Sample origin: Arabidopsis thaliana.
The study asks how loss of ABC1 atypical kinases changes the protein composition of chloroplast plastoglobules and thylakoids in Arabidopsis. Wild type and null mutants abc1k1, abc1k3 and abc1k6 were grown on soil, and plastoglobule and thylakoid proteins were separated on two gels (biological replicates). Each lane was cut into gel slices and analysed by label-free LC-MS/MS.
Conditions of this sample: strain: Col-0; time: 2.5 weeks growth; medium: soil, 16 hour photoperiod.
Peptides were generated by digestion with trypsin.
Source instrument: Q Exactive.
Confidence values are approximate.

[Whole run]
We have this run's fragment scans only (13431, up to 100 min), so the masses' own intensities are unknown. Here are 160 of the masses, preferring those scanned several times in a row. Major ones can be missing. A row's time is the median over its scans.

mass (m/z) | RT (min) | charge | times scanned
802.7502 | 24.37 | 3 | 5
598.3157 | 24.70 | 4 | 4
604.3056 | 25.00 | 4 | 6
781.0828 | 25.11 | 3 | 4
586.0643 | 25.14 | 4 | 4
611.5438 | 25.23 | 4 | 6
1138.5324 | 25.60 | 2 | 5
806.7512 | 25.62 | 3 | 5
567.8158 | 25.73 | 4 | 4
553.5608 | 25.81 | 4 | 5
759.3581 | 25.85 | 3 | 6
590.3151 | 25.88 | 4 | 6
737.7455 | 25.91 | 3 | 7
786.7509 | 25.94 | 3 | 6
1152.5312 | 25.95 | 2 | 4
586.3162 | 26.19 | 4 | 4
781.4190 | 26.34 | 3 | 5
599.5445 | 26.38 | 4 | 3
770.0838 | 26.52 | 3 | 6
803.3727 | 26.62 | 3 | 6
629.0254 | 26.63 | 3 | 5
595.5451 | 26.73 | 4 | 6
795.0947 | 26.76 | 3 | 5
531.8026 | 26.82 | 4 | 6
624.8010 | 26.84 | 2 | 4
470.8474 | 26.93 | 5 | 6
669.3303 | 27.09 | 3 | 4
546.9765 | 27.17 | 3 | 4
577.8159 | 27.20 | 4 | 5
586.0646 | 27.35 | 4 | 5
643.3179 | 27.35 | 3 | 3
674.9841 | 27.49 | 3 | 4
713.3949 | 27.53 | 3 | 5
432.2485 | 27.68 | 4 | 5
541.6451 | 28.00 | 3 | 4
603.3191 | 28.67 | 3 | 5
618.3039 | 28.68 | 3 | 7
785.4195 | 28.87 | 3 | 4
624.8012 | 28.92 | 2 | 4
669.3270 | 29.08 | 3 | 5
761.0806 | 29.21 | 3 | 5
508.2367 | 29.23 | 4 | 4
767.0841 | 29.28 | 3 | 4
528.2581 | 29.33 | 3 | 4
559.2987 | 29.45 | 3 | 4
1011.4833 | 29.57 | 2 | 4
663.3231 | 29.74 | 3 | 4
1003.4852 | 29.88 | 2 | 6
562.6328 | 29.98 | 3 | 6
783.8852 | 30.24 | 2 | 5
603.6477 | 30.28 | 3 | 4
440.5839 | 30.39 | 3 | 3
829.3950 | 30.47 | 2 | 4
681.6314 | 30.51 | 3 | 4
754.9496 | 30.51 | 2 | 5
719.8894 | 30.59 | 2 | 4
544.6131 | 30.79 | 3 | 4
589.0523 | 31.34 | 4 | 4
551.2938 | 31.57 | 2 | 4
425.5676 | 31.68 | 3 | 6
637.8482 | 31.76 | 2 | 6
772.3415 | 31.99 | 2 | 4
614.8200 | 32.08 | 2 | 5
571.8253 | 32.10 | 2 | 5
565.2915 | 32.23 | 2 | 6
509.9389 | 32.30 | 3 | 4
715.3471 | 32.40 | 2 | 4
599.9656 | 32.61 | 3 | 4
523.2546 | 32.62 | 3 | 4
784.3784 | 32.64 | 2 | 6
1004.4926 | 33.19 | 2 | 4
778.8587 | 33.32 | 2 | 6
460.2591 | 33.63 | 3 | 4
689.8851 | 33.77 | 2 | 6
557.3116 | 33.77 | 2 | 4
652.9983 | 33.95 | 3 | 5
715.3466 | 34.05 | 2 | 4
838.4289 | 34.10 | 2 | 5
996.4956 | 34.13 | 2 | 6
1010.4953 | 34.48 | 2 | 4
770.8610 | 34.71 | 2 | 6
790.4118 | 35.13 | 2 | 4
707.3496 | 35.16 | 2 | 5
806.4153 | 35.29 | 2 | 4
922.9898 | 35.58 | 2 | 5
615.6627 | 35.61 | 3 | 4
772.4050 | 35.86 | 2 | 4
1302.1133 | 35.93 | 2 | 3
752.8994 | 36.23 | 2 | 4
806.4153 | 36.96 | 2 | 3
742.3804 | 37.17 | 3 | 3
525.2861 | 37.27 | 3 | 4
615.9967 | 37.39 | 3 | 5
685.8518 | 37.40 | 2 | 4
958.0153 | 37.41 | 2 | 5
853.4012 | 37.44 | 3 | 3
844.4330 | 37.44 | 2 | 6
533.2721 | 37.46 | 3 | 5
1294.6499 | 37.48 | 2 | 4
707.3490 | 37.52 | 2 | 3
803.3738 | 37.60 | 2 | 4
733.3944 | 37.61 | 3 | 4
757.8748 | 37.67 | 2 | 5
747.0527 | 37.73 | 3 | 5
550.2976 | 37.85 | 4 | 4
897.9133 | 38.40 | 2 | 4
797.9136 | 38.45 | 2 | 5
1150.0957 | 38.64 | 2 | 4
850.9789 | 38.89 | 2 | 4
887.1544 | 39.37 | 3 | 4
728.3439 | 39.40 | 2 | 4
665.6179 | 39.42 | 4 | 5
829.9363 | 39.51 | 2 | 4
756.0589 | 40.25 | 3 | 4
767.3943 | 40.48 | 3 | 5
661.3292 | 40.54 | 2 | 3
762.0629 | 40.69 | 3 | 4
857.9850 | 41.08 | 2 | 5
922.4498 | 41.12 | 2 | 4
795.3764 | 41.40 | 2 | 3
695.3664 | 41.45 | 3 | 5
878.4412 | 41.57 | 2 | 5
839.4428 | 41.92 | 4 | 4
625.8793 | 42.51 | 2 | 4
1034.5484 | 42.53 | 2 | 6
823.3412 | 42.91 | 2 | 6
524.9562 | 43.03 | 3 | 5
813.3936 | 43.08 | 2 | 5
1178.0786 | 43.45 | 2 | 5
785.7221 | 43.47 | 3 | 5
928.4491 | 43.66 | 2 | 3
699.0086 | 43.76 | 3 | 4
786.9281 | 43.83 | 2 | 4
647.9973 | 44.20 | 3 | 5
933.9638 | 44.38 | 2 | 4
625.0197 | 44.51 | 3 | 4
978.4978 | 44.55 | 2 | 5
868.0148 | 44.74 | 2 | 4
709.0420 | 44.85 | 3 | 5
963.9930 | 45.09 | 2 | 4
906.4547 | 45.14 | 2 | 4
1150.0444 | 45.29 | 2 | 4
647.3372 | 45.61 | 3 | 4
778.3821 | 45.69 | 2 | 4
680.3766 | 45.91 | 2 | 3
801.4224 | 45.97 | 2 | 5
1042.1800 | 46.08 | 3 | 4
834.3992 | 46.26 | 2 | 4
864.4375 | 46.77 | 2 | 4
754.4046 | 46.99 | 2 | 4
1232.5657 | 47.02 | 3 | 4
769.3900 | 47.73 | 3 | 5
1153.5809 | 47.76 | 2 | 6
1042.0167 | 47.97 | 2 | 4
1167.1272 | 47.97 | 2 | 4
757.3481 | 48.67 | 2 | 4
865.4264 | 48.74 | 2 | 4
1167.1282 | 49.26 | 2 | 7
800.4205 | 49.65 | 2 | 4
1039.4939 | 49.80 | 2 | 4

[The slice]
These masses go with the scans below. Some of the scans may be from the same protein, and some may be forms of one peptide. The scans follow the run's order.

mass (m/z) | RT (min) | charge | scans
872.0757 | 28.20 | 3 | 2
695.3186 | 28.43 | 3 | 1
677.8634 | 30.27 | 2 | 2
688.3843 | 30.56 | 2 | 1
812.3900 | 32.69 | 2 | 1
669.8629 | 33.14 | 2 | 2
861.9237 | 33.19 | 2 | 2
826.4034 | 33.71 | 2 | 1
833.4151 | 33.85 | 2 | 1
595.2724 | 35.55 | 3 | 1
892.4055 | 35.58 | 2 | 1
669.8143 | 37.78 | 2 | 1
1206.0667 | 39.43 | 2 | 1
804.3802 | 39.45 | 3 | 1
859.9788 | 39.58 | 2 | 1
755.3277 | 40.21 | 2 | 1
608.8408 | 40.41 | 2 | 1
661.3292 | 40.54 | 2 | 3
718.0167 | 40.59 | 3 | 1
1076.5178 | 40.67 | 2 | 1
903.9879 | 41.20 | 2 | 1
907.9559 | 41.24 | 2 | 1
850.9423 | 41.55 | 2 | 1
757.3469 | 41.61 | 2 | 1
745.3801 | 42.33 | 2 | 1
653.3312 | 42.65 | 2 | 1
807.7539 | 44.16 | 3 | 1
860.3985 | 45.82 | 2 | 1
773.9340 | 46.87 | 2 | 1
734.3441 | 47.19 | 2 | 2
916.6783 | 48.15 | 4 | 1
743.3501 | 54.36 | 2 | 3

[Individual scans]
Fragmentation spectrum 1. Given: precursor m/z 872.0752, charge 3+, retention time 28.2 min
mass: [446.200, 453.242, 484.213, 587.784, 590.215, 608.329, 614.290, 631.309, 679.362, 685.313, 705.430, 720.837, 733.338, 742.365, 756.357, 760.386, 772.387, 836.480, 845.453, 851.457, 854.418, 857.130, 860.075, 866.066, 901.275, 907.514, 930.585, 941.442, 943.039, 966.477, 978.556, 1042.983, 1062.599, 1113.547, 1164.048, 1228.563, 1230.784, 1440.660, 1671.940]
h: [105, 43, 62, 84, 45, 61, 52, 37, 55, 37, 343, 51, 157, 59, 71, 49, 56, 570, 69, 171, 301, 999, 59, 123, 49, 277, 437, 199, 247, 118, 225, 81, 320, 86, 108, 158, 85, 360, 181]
Explained peaks:
y6 608.329
y7 +A 679.362
y9 +TA 851.457
y10 +D 966.477
y11 +F 1113.547
y12 +D 1228.563
y14 +PD 1440.660
y14^2+ 720.837
y18^2+ 941.442
y22^2+ 1164.048
b7 733.338
b11^2+ 587.784
b13-NH3^2+ 685.313
p-H2O^3+ 866.066
internal PDDFD 590.215
Rank 1: SSIDKSDPTKDPDDFDTAATATTSK (prob. 90%)
From: Outer envelope membrane protein 7 (OEP7, Q9SVC4)

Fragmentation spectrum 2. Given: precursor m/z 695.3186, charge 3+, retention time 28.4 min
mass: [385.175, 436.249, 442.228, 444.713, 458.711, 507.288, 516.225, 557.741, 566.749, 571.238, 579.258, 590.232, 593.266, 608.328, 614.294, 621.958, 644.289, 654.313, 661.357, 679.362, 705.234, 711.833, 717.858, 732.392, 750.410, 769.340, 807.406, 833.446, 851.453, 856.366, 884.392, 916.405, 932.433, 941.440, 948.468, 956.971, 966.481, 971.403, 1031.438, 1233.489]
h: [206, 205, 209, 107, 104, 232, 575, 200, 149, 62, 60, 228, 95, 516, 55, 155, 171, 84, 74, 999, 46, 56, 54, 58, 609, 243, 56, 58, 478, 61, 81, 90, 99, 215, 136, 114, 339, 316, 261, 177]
Compared with scan 1, the neutral mass is about 530.27 Da lighter. Recurring here: that scan's y6, y7, y9, y10 and y18^2+.
Explained peaks:
y4 436.249
y6 +TA 608.328
y7 +A 679.362
y8 +A 750.410
y9 +T 851.453
y10 +D 966.481
y18^2+ 941.440
b6 644.289
b8 +PD 856.366
b9 +D 971.403
b11 +FD 1233.489
y7-H2O 661.357
y8-H2O 732.392
y9-H2O 833.446
y10-H2O 948.468
y14-H2O^2+ 711.833
y15-H2O^2+ 769.340
y17-NH3^2+ 884.392
y18-H2O^2+ 932.433
internal PTKDPD 654.313
Rank 1: SDPTKDPDDFDTAATATTSK (prob. 99%)
From: Outer envelope membrane protein 7 (OEP7, Q9SVC4)

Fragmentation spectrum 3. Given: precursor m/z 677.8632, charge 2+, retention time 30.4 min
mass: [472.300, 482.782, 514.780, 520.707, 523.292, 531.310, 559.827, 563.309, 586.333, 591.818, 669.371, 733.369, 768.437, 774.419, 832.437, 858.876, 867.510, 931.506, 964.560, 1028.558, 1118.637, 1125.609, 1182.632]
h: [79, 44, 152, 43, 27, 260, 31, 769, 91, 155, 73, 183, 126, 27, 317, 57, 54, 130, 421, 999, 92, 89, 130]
Explained peaks:
y5 586.333
y6 +M(ox) 733.369
y7 +V 832.437
y8 +V 931.506
y9 +P 1028.558
y9^2+ 514.780
y10 +P 1125.609
y10^2+ 563.309
y11 +G 1182.632
y11^2+ 591.818
b6 523.292
y6-CH4SO 669.371
y7-CH4SO 768.437
y8-CH4SO 867.510
y9-CH4SO 964.560
y9-CH4SO^2+ 482.782
y10-CH4SO^2+ 531.310
y11-CH4SO 1118.637
Rank 1: TAGPPVVM(ox)NPISR (prob. 99%)
From: T25K16.16 (Q9MAL8)

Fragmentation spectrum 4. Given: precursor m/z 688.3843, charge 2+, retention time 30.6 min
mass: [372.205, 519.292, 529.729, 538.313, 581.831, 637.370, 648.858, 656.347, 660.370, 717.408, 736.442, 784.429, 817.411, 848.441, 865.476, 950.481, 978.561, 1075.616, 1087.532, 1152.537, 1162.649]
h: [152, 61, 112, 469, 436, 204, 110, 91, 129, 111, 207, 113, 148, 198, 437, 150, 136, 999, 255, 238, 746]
Explained peaks:
y5 637.370
y6 +V 736.442
y7 +E 865.476
y8 +I 978.561
y9 +P 1075.616
y9^2+ 538.313
y10 +S 1162.649
y10^2+ 581.831
y7-NH3 848.441
Rank 1: NVSPIEVK(cam)FTGK (prob. 65%); alternatively NVSPIEVKFTGK(cam) (prob. 5%); alternatively another sequence or form (prob. 30%)
These differ only in where the modification sits.
From: Photosystem I reaction center subunit II-1, chloroplastic (psaD1, Q9S7H1) (or a close relative), if the peptide is right

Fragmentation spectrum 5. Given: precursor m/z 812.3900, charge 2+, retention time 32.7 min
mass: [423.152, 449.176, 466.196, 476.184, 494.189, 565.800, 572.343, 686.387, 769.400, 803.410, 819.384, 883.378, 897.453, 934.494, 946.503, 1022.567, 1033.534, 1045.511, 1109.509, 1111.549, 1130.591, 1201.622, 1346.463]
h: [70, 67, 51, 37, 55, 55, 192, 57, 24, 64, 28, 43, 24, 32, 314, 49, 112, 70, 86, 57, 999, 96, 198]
Explained peaks:
y5 572.343
y6 +N 686.387
y8 +PY 946.503
y9 +S 1033.534
y10 +P 1130.591
y10^2+ 565.800
y11 +A 1201.622
b4 423.152
b5 +A 494.189
b5-H2O 476.184
a5 466.196
Rank 1: YGSDAPSPYNPLQSK (prob. 90%)
From: Photosystem I reaction center subunit VI-1, chloroplastic (PSAH1, Q9SUI7) (or a close relative)

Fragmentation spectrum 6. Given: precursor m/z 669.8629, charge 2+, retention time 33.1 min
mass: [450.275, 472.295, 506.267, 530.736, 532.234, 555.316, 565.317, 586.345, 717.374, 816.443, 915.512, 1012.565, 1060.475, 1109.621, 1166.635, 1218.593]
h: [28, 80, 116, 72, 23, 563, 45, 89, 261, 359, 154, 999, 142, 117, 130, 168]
Compared with scan 3, this peptide measures about 16.00 Da lighter. Shifted by that mass: scan 3's y6 to 717.374, y7 to 816.443, y8 to 915.512, y9 to 1012.565, y10 to 1109.621.
Explained peaks:
y4 472.295
y6 +MN 717.374
y7 +V 816.443
y8 +V 915.512
y9 +P 1012.565
y10 +P 1109.621
y10^2+ 555.316
y11 +G 1166.635
Rank 1: TAGPPVVMNPISR (prob. 99%)
From: T25K16.16 (Q9MAL8)

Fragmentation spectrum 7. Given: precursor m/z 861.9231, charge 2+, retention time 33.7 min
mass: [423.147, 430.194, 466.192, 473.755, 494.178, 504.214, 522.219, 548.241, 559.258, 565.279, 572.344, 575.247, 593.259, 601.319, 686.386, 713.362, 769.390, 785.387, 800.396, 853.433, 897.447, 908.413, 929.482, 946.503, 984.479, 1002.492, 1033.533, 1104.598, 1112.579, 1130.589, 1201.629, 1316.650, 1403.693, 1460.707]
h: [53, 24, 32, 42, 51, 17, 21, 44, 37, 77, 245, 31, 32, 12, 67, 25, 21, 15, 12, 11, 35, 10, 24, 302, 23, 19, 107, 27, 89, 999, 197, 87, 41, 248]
Against scan 5, this peptide measures about 99.07 Da heavier. Recurring here: scan 5's y5, y6, y8, y9, y10 and y11. Moved by the same mass: that scan's b4 to 522.219 (b5 here), b5 to 593.259 (b6 here).
Explained peaks:
y5 572.344
y6 +N 686.386
y8 +PY 946.503
y8^2+ 473.755
y9 +S 1033.533
y10 +P 1130.589
y11 +A 1201.629
y11^2+ 601.319
y12 +D 1316.650
y13 +S 1403.693
y14 +G 1460.707
b5 522.219
b6 +A 593.259
y8-NH3 929.482
y10-H2O 1112.579
b5-H2O 504.214
b6-H2O 575.247
internal PSPYN 559.258
internal PYNPLQ 713.362
Rank 1: VYGSDAPSPYNPLQSK (prob. 99%)
From: Photosystem I reaction center subunit VI-1, chloroplastic (PSAH1, Q9SUI7) (or a close relative)

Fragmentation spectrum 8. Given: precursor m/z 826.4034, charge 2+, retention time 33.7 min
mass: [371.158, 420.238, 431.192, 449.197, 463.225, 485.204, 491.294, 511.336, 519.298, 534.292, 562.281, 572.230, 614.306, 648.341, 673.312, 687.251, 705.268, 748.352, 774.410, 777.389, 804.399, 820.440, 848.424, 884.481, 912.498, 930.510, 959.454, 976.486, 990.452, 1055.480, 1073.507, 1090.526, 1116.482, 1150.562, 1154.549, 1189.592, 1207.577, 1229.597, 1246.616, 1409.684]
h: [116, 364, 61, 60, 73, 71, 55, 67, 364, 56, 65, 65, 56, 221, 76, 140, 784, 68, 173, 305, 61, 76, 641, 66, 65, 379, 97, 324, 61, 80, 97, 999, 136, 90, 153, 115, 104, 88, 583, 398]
Explained peaks:
y3 +C(cam)IK 420.238
y4 +V 519.298
y5 +E 648.341
y6 +E 777.389
y7 +A 848.424
y8 +Q 976.486
y9 +N 1090.526
y10 +V 1189.592
y11 +G 1246.616
y12 +Y 1409.684
b4 463.225
b5 +V 562.281
b7 +NQ 804.399
y8-NH3 959.454
y9-NH3 1073.507
y11-NH3 1229.597
b10-NH3 1116.482
a5 534.292
Rank 1: IEYGVNQAEEVC(cam)IK (prob. 99%)
From: NAD(P)H-quinone oxidoreductase subunit J, chloroplastic (ndhJ, P56754)

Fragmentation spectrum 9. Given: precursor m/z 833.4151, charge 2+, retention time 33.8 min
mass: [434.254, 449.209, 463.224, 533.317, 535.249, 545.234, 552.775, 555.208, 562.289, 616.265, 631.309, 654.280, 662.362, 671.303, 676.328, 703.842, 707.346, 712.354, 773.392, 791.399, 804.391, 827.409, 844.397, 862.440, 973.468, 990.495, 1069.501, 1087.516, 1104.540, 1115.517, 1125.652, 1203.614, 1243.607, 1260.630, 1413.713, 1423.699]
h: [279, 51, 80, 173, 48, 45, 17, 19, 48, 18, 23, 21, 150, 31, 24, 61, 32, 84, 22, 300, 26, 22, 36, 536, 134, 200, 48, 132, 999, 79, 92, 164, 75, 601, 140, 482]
Relative to scan 8, this peptide measures about 14.02 Da heavier. Recurring here: that scan's b4, b5 and b7. Moved by the same mass: that scan's y3 to 434.254, y4 to 533.317, y5 to 662.362, y6 to 791.399, y7 to 862.440.
Explained peaks:
y3 +C(pam)IK 434.254
y4 +V 533.317
y5 +E 662.362
y6 +E 791.399
y7 +A 862.440
y8 +Q 990.495
y9 +N 1104.540
y9^2+ 552.775
y10 +V 1203.614
y11 +G 1260.630
y12 +Y 1423.699
y12^2+ 712.354
b4 463.224
b5 +V 562.289
b6 +N 676.328
b7 +Q 804.391
y6-H2O 773.392
y8-NH3 973.468
y9-NH3 1087.516
y11-NH3 1243.607
y12-NH3^2+ 703.842
b10-H2O 1115.517
internal EYGV 449.209
Rank 1: IEYGVNQAEEVC(pam)IK (prob. 75%); alternatively another sequence or form (prob. 25%)
From: NAD(P)H-quinone oxidoreductase subunit J, chloroplastic (ndhJ, P56754), if the peptide is right

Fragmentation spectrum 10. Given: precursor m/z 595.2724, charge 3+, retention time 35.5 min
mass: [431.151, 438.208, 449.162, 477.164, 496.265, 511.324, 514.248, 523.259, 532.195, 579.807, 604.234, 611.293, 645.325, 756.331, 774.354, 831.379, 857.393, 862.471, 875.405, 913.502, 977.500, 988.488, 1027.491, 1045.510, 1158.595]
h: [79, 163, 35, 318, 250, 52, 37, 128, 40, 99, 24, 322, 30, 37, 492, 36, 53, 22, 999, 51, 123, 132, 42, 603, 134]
Explained peaks:
y4 496.265
y5 +D 611.293
y6 +Y 774.354
y7 +T 875.405
y7^2+ 438.208
y8 +I 988.488
y9 +G 1045.510
y9^2+ 523.259
y10 +L 1158.595
y10^2+ 579.807
y11^2+ +M 645.325
y7-H2O 857.393
y9-H2O 1027.491
y9-H2O^2+ 514.248
b4-H2O 477.164
Rank 1: ESYDMLGITYDSHPR (prob. 99%)
From: NAD(P)H-quinone oxidoreductase subunit J, chloroplastic (ndhJ, P56754)

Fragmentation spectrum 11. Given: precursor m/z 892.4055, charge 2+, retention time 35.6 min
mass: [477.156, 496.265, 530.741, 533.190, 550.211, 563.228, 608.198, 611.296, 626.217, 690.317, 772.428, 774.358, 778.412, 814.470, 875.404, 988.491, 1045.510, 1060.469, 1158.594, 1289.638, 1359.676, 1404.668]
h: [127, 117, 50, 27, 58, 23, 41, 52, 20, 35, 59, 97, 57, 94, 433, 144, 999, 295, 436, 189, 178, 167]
Same neutral mass as scan 10, at another charge and at about the same time. The peaks in common include that scan's y4, y5, y6, y7, y8, y9 and y10.
Explained peaks:
y4 496.265
y5 +D 611.296
y6 +Y 774.358
y7 +T 875.404
y8 +I 988.491
y9 +G 1045.510
y10 +L 1158.594
y11 +M 1289.638
y12 +D 1404.668
b5 626.217
Rank 1: ESYDMLGITYDSHPR (prob. 99%)
From: NAD(P)H-quinone oxidoreductase subunit J, chloroplastic (ndhJ, P56754)

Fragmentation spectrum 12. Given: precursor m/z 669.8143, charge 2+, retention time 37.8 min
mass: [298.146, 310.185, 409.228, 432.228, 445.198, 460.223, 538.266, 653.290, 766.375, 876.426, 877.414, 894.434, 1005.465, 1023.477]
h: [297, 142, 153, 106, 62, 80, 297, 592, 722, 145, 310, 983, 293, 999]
Explained peaks:
y4 538.266
y5 +D 653.290
y6 +L 766.375
y7 +Q 894.434
y8 +E 1023.477
b4 445.198
y7-H2O 876.426
y7-NH3 877.414
y8-H2O 1005.465
Rank 1: DSLEQLDEFSR (prob. 99%)
From: Cytochrome b559 subunit alpha (psbE, P56779)

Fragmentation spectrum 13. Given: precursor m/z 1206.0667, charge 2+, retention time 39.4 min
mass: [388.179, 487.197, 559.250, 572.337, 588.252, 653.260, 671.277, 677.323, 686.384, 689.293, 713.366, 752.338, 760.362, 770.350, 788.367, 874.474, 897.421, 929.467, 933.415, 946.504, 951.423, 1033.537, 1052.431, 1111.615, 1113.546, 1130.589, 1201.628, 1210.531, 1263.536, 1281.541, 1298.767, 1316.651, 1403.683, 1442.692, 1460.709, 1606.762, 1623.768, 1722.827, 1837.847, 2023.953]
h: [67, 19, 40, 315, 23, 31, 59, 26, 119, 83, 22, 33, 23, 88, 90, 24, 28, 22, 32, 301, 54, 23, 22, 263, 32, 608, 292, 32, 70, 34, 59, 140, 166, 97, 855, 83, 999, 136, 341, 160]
Against scan 7, the neutral mass is about 688.29 Da heavier. Shared peaks include that scan's y6, y8, y9, y10, y11, y12, y13 and y14. Moved by the same mass: scan 7's b6 to 1281.541 (b12 here).
Explained peaks:
y5 572.337
y6 +N 686.384
y8 +PY 946.504
y9 +S 1033.537
y10 +P 1130.589
y11 +A 1201.628
y12 +D 1316.651
y13 +S 1403.683
y14 +G 1460.709
y15 +Y 1623.768
y16 +V 1722.827
y17 +D 1837.847
y18 +W 2023.953
b4 388.179
b6 +WD 689.293
b7 +V 788.367
b8 +Y 951.423
b12 1281.541
y8-NH3 929.467
y10-NH3 1113.546
y14-H2O 1442.692
y15-NH3 1606.762
b6-H2O 671.277
b7-H2O 770.350
b8-H2O 933.415
b12-H2O 1263.536
a7 760.362
internal GQWD 487.197
internal PSPYN 559.250
internal PYNPLQ 713.366
Rank 1: TTGQWDVYGSDAPSPYNPLQSK (prob. 99%)
From: Photosystem I reaction center subunit VI-1, chloroplastic (PSAH1, Q9SUI7) (or a close relative)

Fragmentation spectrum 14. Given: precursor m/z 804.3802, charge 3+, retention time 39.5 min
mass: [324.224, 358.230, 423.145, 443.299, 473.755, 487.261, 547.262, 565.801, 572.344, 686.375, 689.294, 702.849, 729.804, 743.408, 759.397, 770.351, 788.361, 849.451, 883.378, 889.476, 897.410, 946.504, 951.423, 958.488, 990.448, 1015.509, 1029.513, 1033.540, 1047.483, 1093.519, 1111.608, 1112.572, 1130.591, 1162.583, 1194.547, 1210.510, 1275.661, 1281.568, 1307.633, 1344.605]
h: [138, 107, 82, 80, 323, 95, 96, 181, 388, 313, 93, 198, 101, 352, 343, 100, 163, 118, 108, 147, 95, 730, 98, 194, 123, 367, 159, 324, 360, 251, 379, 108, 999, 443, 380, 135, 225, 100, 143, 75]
The same neutral mass as scan 13, in a different charge state and at about the same time. Recurring here: that scan's b6, b7, b8, y5, y8, y9 and y10.
Explained peaks:
y5 572.344
y7 +YN 849.451
y8 +P 946.504
y8^2+ 473.755
y9 +S 1033.540
y10 +P 1130.591
y10^2+ 565.801
b6 689.294
b7 +V 788.361
b8 +Y 951.423
b11 +GSD 1210.510
y10-H2O 1112.572
b7-H2O 770.351
b9-H2O 990.448
Rank 1: TTGQWDVYGSDAPSPYNPLQSK (prob. 90%)
From: Photosystem I reaction center subunit VI-1, chloroplastic (PSAH1, Q9SUI7) (or a close relative)

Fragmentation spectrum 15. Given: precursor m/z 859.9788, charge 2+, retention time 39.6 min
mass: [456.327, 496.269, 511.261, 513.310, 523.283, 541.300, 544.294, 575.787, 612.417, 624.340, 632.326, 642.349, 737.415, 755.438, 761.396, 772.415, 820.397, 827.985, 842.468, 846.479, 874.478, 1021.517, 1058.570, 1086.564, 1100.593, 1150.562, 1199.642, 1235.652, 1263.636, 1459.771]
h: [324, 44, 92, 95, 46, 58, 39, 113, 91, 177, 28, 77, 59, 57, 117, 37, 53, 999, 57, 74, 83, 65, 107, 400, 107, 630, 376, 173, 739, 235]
Explained peaks:
y4 456.327
b7 761.396
b8 +I 874.478
b9 +M(ox) 1021.517
b9^2+ 511.261
b10 +E 1150.562
b10^2+ 575.787
b11 +I 1263.636
b11^2+ 632.326
b13 +PV 1459.771
b10-CH4SO 1086.564
b11-CH4SO 1199.642
a11 1235.652
p-CH4SO^2+ 827.985
Rank 1: RFAGLSEIM(ox)EIPVLK (prob. 90%)
From: Large ribosomal subunit protein bL31c (RPL31, Q9FWS4)

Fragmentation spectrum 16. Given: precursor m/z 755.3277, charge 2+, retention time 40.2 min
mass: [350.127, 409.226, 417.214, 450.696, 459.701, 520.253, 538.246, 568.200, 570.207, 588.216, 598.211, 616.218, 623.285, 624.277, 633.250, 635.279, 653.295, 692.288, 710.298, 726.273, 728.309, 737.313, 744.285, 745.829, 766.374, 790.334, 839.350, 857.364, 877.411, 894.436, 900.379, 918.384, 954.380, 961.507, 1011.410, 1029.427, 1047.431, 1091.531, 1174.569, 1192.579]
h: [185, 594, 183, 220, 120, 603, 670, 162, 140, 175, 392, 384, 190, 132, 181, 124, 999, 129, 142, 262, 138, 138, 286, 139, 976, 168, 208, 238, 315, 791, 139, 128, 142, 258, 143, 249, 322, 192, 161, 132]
Relative to scan 12, the neutral mass is about 171.03 Da heavier. The peaks in common include scan 12's y5, y6 and y7. Shifted by that mass: that scan's b4 to 616.218 (b5 here).
Explained peaks:
y3 +FSR 409.226
y5 +DE 653.295
y6 +L 766.374
y7 +Q 894.436
y8 +E(al) 1047.431
y10^2+ +SL 624.277
b5 616.218
b6 +Q 744.285
b7 +L 857.364
y4-H2O 520.253
y5-H2O 635.279
y7-NH3 877.411
y8-H2O 1029.427
b5-H2O 598.211
b6-H2O 726.273
b7-H2O 839.350
b8-H2O 954.380
Rank 1: FDSLEQLDEFSR + an aluminium ion in place of three protons (+23.958 Da) (site open) (prob. 90%)
From: Cytochrome b559 subunit alpha (psbE, P56779)

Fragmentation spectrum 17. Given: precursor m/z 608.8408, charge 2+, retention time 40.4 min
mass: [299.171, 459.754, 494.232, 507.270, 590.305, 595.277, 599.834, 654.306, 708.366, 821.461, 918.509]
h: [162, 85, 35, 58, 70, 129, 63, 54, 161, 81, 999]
Explained peaks:
y4 494.232
y5 +T 595.277
y6 +I 708.366
y7 +L 821.461
y8 +P 918.509
y8^2+ 459.754
b3 +QGI 299.171
p-H2O^2+ 599.834
Rank 1: QGIPLITGRFD (prob. 99%)
From: Cytochrome b559 subunit alpha (psbE, P56779)

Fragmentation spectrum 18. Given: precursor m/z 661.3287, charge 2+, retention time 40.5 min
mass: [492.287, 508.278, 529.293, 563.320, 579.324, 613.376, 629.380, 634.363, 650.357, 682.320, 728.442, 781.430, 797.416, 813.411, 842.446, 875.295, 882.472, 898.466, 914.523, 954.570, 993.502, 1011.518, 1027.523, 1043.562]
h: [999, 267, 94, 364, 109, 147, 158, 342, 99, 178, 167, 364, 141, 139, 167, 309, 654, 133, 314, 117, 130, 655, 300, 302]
Explained peaks: no ion series assigned
Rank 1: not identified

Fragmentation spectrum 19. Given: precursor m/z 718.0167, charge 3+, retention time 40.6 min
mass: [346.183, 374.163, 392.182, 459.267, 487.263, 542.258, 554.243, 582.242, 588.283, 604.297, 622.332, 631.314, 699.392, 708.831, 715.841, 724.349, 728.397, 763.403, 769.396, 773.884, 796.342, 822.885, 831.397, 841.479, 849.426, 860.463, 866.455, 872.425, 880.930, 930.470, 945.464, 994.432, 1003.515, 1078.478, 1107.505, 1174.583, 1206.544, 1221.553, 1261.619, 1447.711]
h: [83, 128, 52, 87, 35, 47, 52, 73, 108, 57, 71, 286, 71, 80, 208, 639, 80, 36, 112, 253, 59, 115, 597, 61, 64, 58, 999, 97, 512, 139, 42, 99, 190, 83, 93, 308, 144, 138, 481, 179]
Explained peaks:
y3 +GNR 346.183
y4 +L 459.267
y5 +Y 622.332
y6 +F 769.396
y7 +P 866.455
y8 +H 1003.515
y10 +GN 1174.583
y11 +S 1261.619
y11^2+ 631.314
y12 +W 1447.711
y12^2+ 724.349
y13^2+ +V 773.884
y14^2+ +D 831.397
y15^2+ +V 880.930
y16^2+ +V 930.470
b3 +EYV 392.182
y7-NH3 849.426
y12-NH3^2+ 715.841
y14-NH3^2+ 822.885
y15-NH3^2+ 872.425
Rank 1: EYVVDVWSGNHPFYLGNR (prob. 99%)
From: Large ribosomal subunit protein bL31c (RPL31, Q9FWS4)

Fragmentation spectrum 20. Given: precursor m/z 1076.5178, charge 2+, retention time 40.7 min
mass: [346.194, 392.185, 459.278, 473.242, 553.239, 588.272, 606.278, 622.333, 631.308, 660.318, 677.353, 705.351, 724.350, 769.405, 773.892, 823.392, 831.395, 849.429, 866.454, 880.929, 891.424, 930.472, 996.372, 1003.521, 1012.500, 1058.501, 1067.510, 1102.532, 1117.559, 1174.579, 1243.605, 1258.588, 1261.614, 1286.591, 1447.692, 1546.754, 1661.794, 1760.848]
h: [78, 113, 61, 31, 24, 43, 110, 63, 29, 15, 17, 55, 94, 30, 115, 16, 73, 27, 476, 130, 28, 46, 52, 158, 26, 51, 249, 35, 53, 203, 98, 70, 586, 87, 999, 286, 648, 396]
Same neutral mass as scan 19, at another charge and at about the same time. Shared peaks include scan 19's y11, y11^2+, y12, y12^2+, y13^2+, y14^2+, y15^2+ and y16^2+.
Explained peaks:
y5 622.333
y6 +F 769.405
y7 +P 866.454
y8 +H 1003.521
y9 +N 1117.559
y10 +G 1174.579
y11 +S 1261.614
y11^2+ 631.308
y12 +W 1447.692
y12^2+ 724.350
y13 +V 1546.754
y13^2+ 773.892
y14 +D 1661.794
y14^2+ 831.395
y15 +V 1760.848
y15^2+ 880.929
y16^2+ +V 930.472
b3 +EYV 392.185
b5 +VD 606.278
b6 +V 705.351
b7 +W 891.424
b11 1286.591
y7-NH3 849.429
y11-H2O 1243.605
b4-H2O 473.242
b5-H2O 588.272
a6 677.353
a11 1258.588
p-H2O^2+ 1067.510
Rank 1: EYVVDVWSGNHPFYLGNR (prob. 99%)
From: Large ribosomal subunit protein bL31c (RPL31, Q9FWS4)

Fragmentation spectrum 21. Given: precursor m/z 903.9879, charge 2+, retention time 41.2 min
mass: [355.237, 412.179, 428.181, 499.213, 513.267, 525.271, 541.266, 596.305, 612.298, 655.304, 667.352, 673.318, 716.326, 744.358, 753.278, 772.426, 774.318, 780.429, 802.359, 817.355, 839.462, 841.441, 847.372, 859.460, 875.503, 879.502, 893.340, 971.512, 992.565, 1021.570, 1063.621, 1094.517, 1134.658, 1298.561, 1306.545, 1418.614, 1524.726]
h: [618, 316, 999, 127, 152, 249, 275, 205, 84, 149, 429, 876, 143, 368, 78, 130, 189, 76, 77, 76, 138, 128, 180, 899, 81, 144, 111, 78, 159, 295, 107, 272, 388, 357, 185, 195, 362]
Explained peaks:
y6 673.318
y7 +A 744.358
b3 +IIQ 355.237
b8 879.502
b10 +LA 1063.621
b11 +A 1134.658
y6-H2O 655.304
internal PTND 428.181
internal PQGEL 525.271
internal PTNDI 541.266
internal PQGELA 596.305
Rank 1: IIQLPQGELAAPTNDIN (prob. 90%)
From: ATP synthase subunit a, chloroplastic (atpI, P56758)

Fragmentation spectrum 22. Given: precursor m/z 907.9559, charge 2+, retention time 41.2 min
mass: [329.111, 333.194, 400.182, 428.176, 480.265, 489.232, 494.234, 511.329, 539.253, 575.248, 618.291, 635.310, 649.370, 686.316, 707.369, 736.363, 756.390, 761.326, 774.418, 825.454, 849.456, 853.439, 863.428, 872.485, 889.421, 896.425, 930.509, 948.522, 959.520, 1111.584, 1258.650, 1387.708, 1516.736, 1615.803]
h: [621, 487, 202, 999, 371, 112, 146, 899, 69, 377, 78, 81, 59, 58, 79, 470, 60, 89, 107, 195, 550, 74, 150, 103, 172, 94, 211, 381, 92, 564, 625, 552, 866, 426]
Explained peaks:
y5 635.310
y6 +T 736.363
y7 +I 849.456
y8 +V 948.522
y9 +Y 1111.584
y10 +F 1258.650
y11 +E 1387.708
y12 +E 1516.736
y13 +V 1615.803
y5-NH3 618.291
y8-H2O 930.509
y14-H2O^2+ 863.428
b5-H2O 539.253
b6-H2O 686.316
Rank 1: AQVEEFYVITW(kyn)NSPK (prob. 85%); alternatively another sequence or form (prob. 15%)
From: Photosystem I reaction center subunit II-1, chloroplastic (psaD1, Q9S7H1) (or a close relative)

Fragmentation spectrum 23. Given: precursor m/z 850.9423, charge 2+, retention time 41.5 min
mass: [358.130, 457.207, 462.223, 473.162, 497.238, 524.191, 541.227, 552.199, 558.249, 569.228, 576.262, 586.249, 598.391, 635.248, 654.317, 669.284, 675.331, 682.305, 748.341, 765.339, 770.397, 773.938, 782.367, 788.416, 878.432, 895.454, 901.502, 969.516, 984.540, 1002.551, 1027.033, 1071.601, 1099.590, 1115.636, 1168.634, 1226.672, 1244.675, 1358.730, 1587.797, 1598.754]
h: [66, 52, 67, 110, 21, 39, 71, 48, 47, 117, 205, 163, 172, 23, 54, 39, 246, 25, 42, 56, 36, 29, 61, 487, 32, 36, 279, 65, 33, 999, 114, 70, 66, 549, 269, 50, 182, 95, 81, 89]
Explained peaks:
y4 462.223
y5 +N 576.262
y6 +V 675.331
y7 +L 788.416
y8 +I 901.502
y9 +T 1002.551
y10 +I 1115.636
y11 +E 1244.675
y12 +N 1358.730
y14 +S(fo)N 1587.797
b4 457.207
b5 +E 586.249
y5-H2O 558.249
y7-H2O 770.397
y9-H2O 984.540
y11-H2O 1226.672
b5-NH3 569.228
b6-NH3 682.305
b7-H2O 782.367
b8-H2O 895.454
internal S(fo)NNE 473.162
Rank 1: IS(fo)NNEITILVNDAEK (prob. 85%); alternatively another sequence or form (prob. 15%)
From: ATP synthase epsilon chain, chloroplastic (atpE, A0A8F5S2E9)

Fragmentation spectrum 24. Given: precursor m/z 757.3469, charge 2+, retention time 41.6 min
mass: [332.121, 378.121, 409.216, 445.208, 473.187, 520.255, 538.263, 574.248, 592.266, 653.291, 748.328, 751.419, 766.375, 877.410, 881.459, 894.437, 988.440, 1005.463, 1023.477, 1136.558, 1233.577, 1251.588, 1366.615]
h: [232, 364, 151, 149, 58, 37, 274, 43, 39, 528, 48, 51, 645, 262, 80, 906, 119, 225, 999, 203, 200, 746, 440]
Against scan 16, this peptide measures about 4.04 Da heavier. Shared peaks include that scan's y3, y5, y6 and y7.
Explained peaks:
y3 +FSR 409.216
y4 +E 538.263
y5 +D 653.291
y6 +L 766.375
y7 +Q 894.437
y8 +E 1023.477
y9 +L 1136.558
y10 +S(fo) 1251.588
y11 +D 1366.615
y4-H2O 520.255
y7-NH3 877.410
y8-H2O 1005.463
y10-H2O 1233.577
internal DS(fo)LE 473.187
Rank 1: FDS(fo)LEQLDEFSR (prob. 90%)
From: Cytochrome b559 subunit alpha (psbE, P56779)

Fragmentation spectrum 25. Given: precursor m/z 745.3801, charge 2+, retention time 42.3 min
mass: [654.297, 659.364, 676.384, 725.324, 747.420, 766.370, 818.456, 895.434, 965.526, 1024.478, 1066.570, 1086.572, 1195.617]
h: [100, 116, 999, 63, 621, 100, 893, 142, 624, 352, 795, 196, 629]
Explained peaks:
y5 676.384
y6 +A 747.420
y7 +A 818.456
y8 +F 965.526
y9 +T 1066.570
y10 +E 1195.617
b5-H2O 654.297
Rank 1: FFETFAAPFTK(fo)R (prob. 70%); alternatively FFETFAAPFT(fo)KR (prob. 15%)
These differ only in where the modification sits.
From: Photosystem I reaction center subunit VI-1, chloroplastic (PSAH1, Q9SUI7) (or a close relative)

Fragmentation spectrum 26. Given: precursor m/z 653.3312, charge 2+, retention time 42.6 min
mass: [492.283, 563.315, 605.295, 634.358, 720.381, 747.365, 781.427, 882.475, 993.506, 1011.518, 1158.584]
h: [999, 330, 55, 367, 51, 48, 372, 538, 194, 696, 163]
Explained peaks:
y4 492.283
y5 +A 563.315
y6 +A 634.358
y7 +F 781.427
y8 +T 882.475
y9 +E 1011.518
y10 +F 1158.584
y9-H2O 993.506
Rank 1: FFETFAAPFTK (prob. 99%)
From: Photosystem I reaction center subunit VI-1, chloroplastic (PSAH1, Q9SUI7) (or a close relative)

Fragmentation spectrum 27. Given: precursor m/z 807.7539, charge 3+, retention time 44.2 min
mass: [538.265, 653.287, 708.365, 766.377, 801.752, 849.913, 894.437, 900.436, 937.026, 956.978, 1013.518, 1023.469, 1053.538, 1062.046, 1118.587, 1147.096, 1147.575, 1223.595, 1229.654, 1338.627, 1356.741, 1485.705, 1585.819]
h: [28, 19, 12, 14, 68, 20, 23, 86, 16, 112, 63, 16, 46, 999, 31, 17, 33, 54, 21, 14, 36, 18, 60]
Relative to scan 12, the neutral mass is about 1082.63 Da heavier. Shared peaks include scan 12's y4, y5, y6 and y7.
Explained peaks:
y4 538.265
y5 +D 653.287
y6 +L 766.377
y7 +Q 894.437
y10 +SLE 1223.595
y11 +D 1338.627
y12 +F 1485.705
y14^2+ +GR 849.913
y15^2+ +T 900.436
y16^2+ +I 956.978
y17^2+ +L 1013.518
y18^2+ +P 1062.046
y18^3+ 708.365
y19^2+ +I 1118.587
y20^2+ +G 1147.096
y18-NH3^2+ 1053.538
p-H2O^3+ 801.752
Rank 1: QGIPLITGRFDSLEQLDEFSR (prob. 99%)
From: Cytochrome b559 subunit alpha (psbE, P56779)

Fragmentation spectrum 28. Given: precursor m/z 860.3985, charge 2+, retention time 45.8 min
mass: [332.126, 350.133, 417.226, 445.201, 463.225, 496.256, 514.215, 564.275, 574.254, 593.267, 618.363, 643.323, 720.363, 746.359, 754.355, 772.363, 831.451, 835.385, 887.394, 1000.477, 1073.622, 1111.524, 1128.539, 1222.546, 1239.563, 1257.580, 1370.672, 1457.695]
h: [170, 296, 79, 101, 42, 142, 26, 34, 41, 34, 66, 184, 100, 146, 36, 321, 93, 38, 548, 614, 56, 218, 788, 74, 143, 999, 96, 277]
Explained peaks:
y4 496.256
y5 +F 643.323
y6 +E 772.363
y7 +D 887.394
y8 +L 1000.477
y9 +Q 1128.539
y10 +E 1257.580
y11 +L 1370.672
y12 +S 1457.695
b3 +FDS 350.133
b4 +L 463.225
y6-H2O 754.355
y9-NH3 1111.524
y10-H2O 1239.563
b3-H2O 332.126
b5-H2O 574.254
Rank 1: FDSLEQLDEFSRSF (prob. 99%)
From: Cytochrome b559 subunit alpha (psbE, P56779)

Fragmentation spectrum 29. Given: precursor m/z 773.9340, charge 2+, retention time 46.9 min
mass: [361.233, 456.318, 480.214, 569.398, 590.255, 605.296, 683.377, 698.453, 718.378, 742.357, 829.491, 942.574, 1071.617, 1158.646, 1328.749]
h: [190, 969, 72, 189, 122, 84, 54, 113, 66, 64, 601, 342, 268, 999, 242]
Explained peaks:
y4 456.318
y5 +I 569.398
y6 +E 698.453
y7 +M 829.491
y8 +I 942.574
y9 +E 1071.617
y10 +S 1158.646
y12 +GL 1328.749
b6 605.296
b7 +I 718.378
Rank 1: FAGLSEIMEIPVLK (prob. 99%)
From: Large ribosomal subunit protein bL31c (RPL31, Q9FWS4)

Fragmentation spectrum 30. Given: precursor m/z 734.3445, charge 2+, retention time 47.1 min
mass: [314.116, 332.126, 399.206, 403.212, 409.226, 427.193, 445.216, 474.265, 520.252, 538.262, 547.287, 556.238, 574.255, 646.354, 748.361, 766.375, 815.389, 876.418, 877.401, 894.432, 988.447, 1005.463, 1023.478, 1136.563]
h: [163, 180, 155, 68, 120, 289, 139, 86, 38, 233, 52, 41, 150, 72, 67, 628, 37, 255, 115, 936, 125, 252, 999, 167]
Compared with scan 16, this peptide measures about 41.97 Da lighter. Shared peaks include scan 16's y3, y6 and y7. Moved by the same mass: that scan's b5 to 574.255, b7 to 815.389.
Explained peaks:
y3 +FSR 409.226
y4 +E 538.262
y6 +LD 766.375
y7 +Q 894.432
y8 +E 1023.478
y9 +L 1136.563
b3 +FD(-h2o)S 332.126
b4 +L 445.216
b5 +E 574.255
b7 +QL 815.389
y4-H2O 520.252
y6-H2O 748.361
y7-H2O 876.418
y7-NH3 877.401
y8-H2O 1005.463
b3-H2O 314.116
b4-H2O 427.193
b5-H2O 556.238
Rank 1: FD(-h2o)SLEQLDEFSR (prob. 70%); alternatively FDS(-h2o)LEQLDEFSR (prob. 15%)
These differ only in where the modification sits.
From: Cytochrome b559 subunit alpha (psbE, P56779)

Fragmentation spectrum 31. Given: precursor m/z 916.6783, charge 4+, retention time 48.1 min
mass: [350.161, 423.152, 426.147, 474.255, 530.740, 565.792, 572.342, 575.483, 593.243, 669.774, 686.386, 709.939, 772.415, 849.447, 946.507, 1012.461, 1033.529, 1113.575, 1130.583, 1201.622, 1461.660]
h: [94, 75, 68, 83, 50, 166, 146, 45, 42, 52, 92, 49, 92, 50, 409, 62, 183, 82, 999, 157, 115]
Against scan 13, this peptide measures about 1252.57 Da heavier. The peaks in common include scan 13's y5, y6, y8, y9, y10 and y11.
Explained peaks:
y5 572.342
y6 +N 686.386
y7 +Y 849.447
y8 +P 946.507
y9 +S 1033.529
y10 +P 1130.583
y10^2+ 565.792
y11 +A 1201.622
y18^2+ 1012.461
y10-NH3 1113.575
y27-NH3^2+ 1461.660
internal YGSD 423.152
Rank 1: SVYFDLEDLGNTTGQWDVYGSDAPSPYNPLQSK (prob. 90%)
From: Photosystem I reaction center subunit VI-1, chloroplastic (PSAH1, Q9SUI7) (or a close relative)

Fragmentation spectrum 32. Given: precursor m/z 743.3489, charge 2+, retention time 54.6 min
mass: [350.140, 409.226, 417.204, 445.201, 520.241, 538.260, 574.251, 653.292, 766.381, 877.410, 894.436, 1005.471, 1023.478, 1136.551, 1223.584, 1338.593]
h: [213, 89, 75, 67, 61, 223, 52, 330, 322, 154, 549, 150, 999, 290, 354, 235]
Relative to scan 16, this peptide measures about 23.96 Da lighter. Recurring here: scan 16's y3, y5, y6 and y7. Shifted by that mass: scan 16's y8 to 1023.478.
Explained peaks:
y3 +FSR 409.226
y4 +E 538.260
y5 +D 653.292
y6 +L 766.381
y7 +Q 894.436
y8 +E 1023.478
y9 +L 1136.551
y10 +S 1223.584
y11 +D 1338.593
b3 +FDS 350.140
y4-H2O 520.241
y7-NH3 877.410
y8-H2O 1005.471
b4-H2O 445.201
b5-H2O 574.251
Rank 1: FDSLEQLDEFSR (prob. 99%)
From: Cytochrome b559 subunit alpha (psbE, P56779)

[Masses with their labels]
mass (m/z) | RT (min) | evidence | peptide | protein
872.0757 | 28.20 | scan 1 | SSIDKSDPTKDPDDFDTAATATTSK | OEP7
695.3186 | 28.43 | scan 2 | SDPTKDPDDFDTAATATTSK | OEP7
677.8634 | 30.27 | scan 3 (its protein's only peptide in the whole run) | TAGPPVVM(ox)NPISR | T25K16.16 (Q9MAL8) (rests on one peptide)
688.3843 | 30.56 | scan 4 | NVSPIEVK(cam)FTGK (uncertain) | psaD1 (or a close relative), if the peptide is right
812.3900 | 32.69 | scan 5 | YGSDAPSPYNPLQSK | PSAH1 (or a close relative)
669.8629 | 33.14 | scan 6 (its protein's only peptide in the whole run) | TAGPPVVMNPISR | T25K16.16 (Q9MAL8) (rests on one peptide)
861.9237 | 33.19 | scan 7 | VYGSDAPSPYNPLQSK | PSAH1 (or a close relative)
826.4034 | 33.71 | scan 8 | IEYGVNQAEEVC(cam)IK | ndhJ
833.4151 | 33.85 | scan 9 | IEYGVNQAEEVC(pam)IK (uncertain) | ndhJ, if the peptide is right
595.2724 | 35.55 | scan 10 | ESYDMLGITYDSHPR | ndhJ
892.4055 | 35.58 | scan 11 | ESYDMLGITYDSHPR | ndhJ
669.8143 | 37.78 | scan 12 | DSLEQLDEFSR | psbE
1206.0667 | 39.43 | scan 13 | TTGQWDVYGSDAPSPYNPLQSK | PSAH1 (or a close relative)
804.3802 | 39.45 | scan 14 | TTGQWDVYGSDAPSPYNPLQSK | PSAH1 (or a close relative)
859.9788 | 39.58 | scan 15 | RFAGLSEIM(ox)EIPVLK | RPL31
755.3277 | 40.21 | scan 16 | FDSLEQLDEFSR and an aluminium ion in place of three protons (+23.958 Da), position not fixed by the fragments | psbE
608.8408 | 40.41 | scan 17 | QGIPLITGRFD | psbE
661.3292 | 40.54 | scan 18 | unassigned | -
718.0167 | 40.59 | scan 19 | EYVVDVWSGNHPFYLGNR | RPL31
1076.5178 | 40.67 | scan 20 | EYVVDVWSGNHPFYLGNR | RPL31
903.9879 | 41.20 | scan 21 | IIQLPQGELAAPTNDIN | atpI
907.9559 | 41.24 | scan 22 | AQVEEFYVITW(kyn)NSPK | psaD1 (or a close relative)
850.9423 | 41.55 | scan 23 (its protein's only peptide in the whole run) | IS(fo)NNEITILVNDAEK | atpE (rests on one peptide)
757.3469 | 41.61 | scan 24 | FDS(fo)LEQLDEFSR | psbE
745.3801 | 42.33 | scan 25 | FFETFAAPFTK(fo)R (site uncertain) | PSAH1 (or a close relative)
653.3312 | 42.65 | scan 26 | FFETFAAPFTK | PSAH1 (or a close relative)
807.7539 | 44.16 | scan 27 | QGIPLITGRFDSLEQLDEFSR | psbE
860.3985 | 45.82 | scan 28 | FDSLEQLDEFSRSF | psbE
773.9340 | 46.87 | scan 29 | FAGLSEIMEIPVLK | RPL31
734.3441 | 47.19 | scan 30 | FD(-h2o)SLEQLDEFSR (site uncertain) | psbE
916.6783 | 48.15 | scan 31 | SVYFDLEDLGNTTGQWDVYGSDAPSPYNPLQSK | PSAH1 (or a close relative)
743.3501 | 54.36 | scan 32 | FDSLEQLDEFSR | psbE

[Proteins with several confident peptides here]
- Scans 1 and 2: 2 peptides of Outer envelope membrane protein 7 (OEP7, Q9SVC4). These scans cover residues 37-61 of its 64 residues.
- Scans 5, 7, 13, 14, 25, 26 and 31: 6 peptides of Photosystem I reaction center subunit VI-1, chloroplastic (PSAH1, Q9SUI7). These scans cover residues 56-100 of its 145 residues. Each could also come from a close relative.
- Scans 8, 10 and 11: 2 peptides of NAD(P)H-quinone oxidoreductase subunit J, chloroplastic (ndhJ, P56754). These scans cover residues 74-87 and 113-127 of its 158 residues. Scan 9 may belong here too.
- Scans 12, 16, 17, 24, 27, 28, 30 and 32: 5 peptides of Cytochrome b559 subunit alpha (psbE, P56779). These scans cover residues 61-83 of its 83 residues.
- Scans 15, 19, 20 and 29: 3 peptides of Large ribosomal subunit protein bL31c (RPL31, Q9FWS4). These scans cover residues 79-96 and 112-126 of its 144 residues.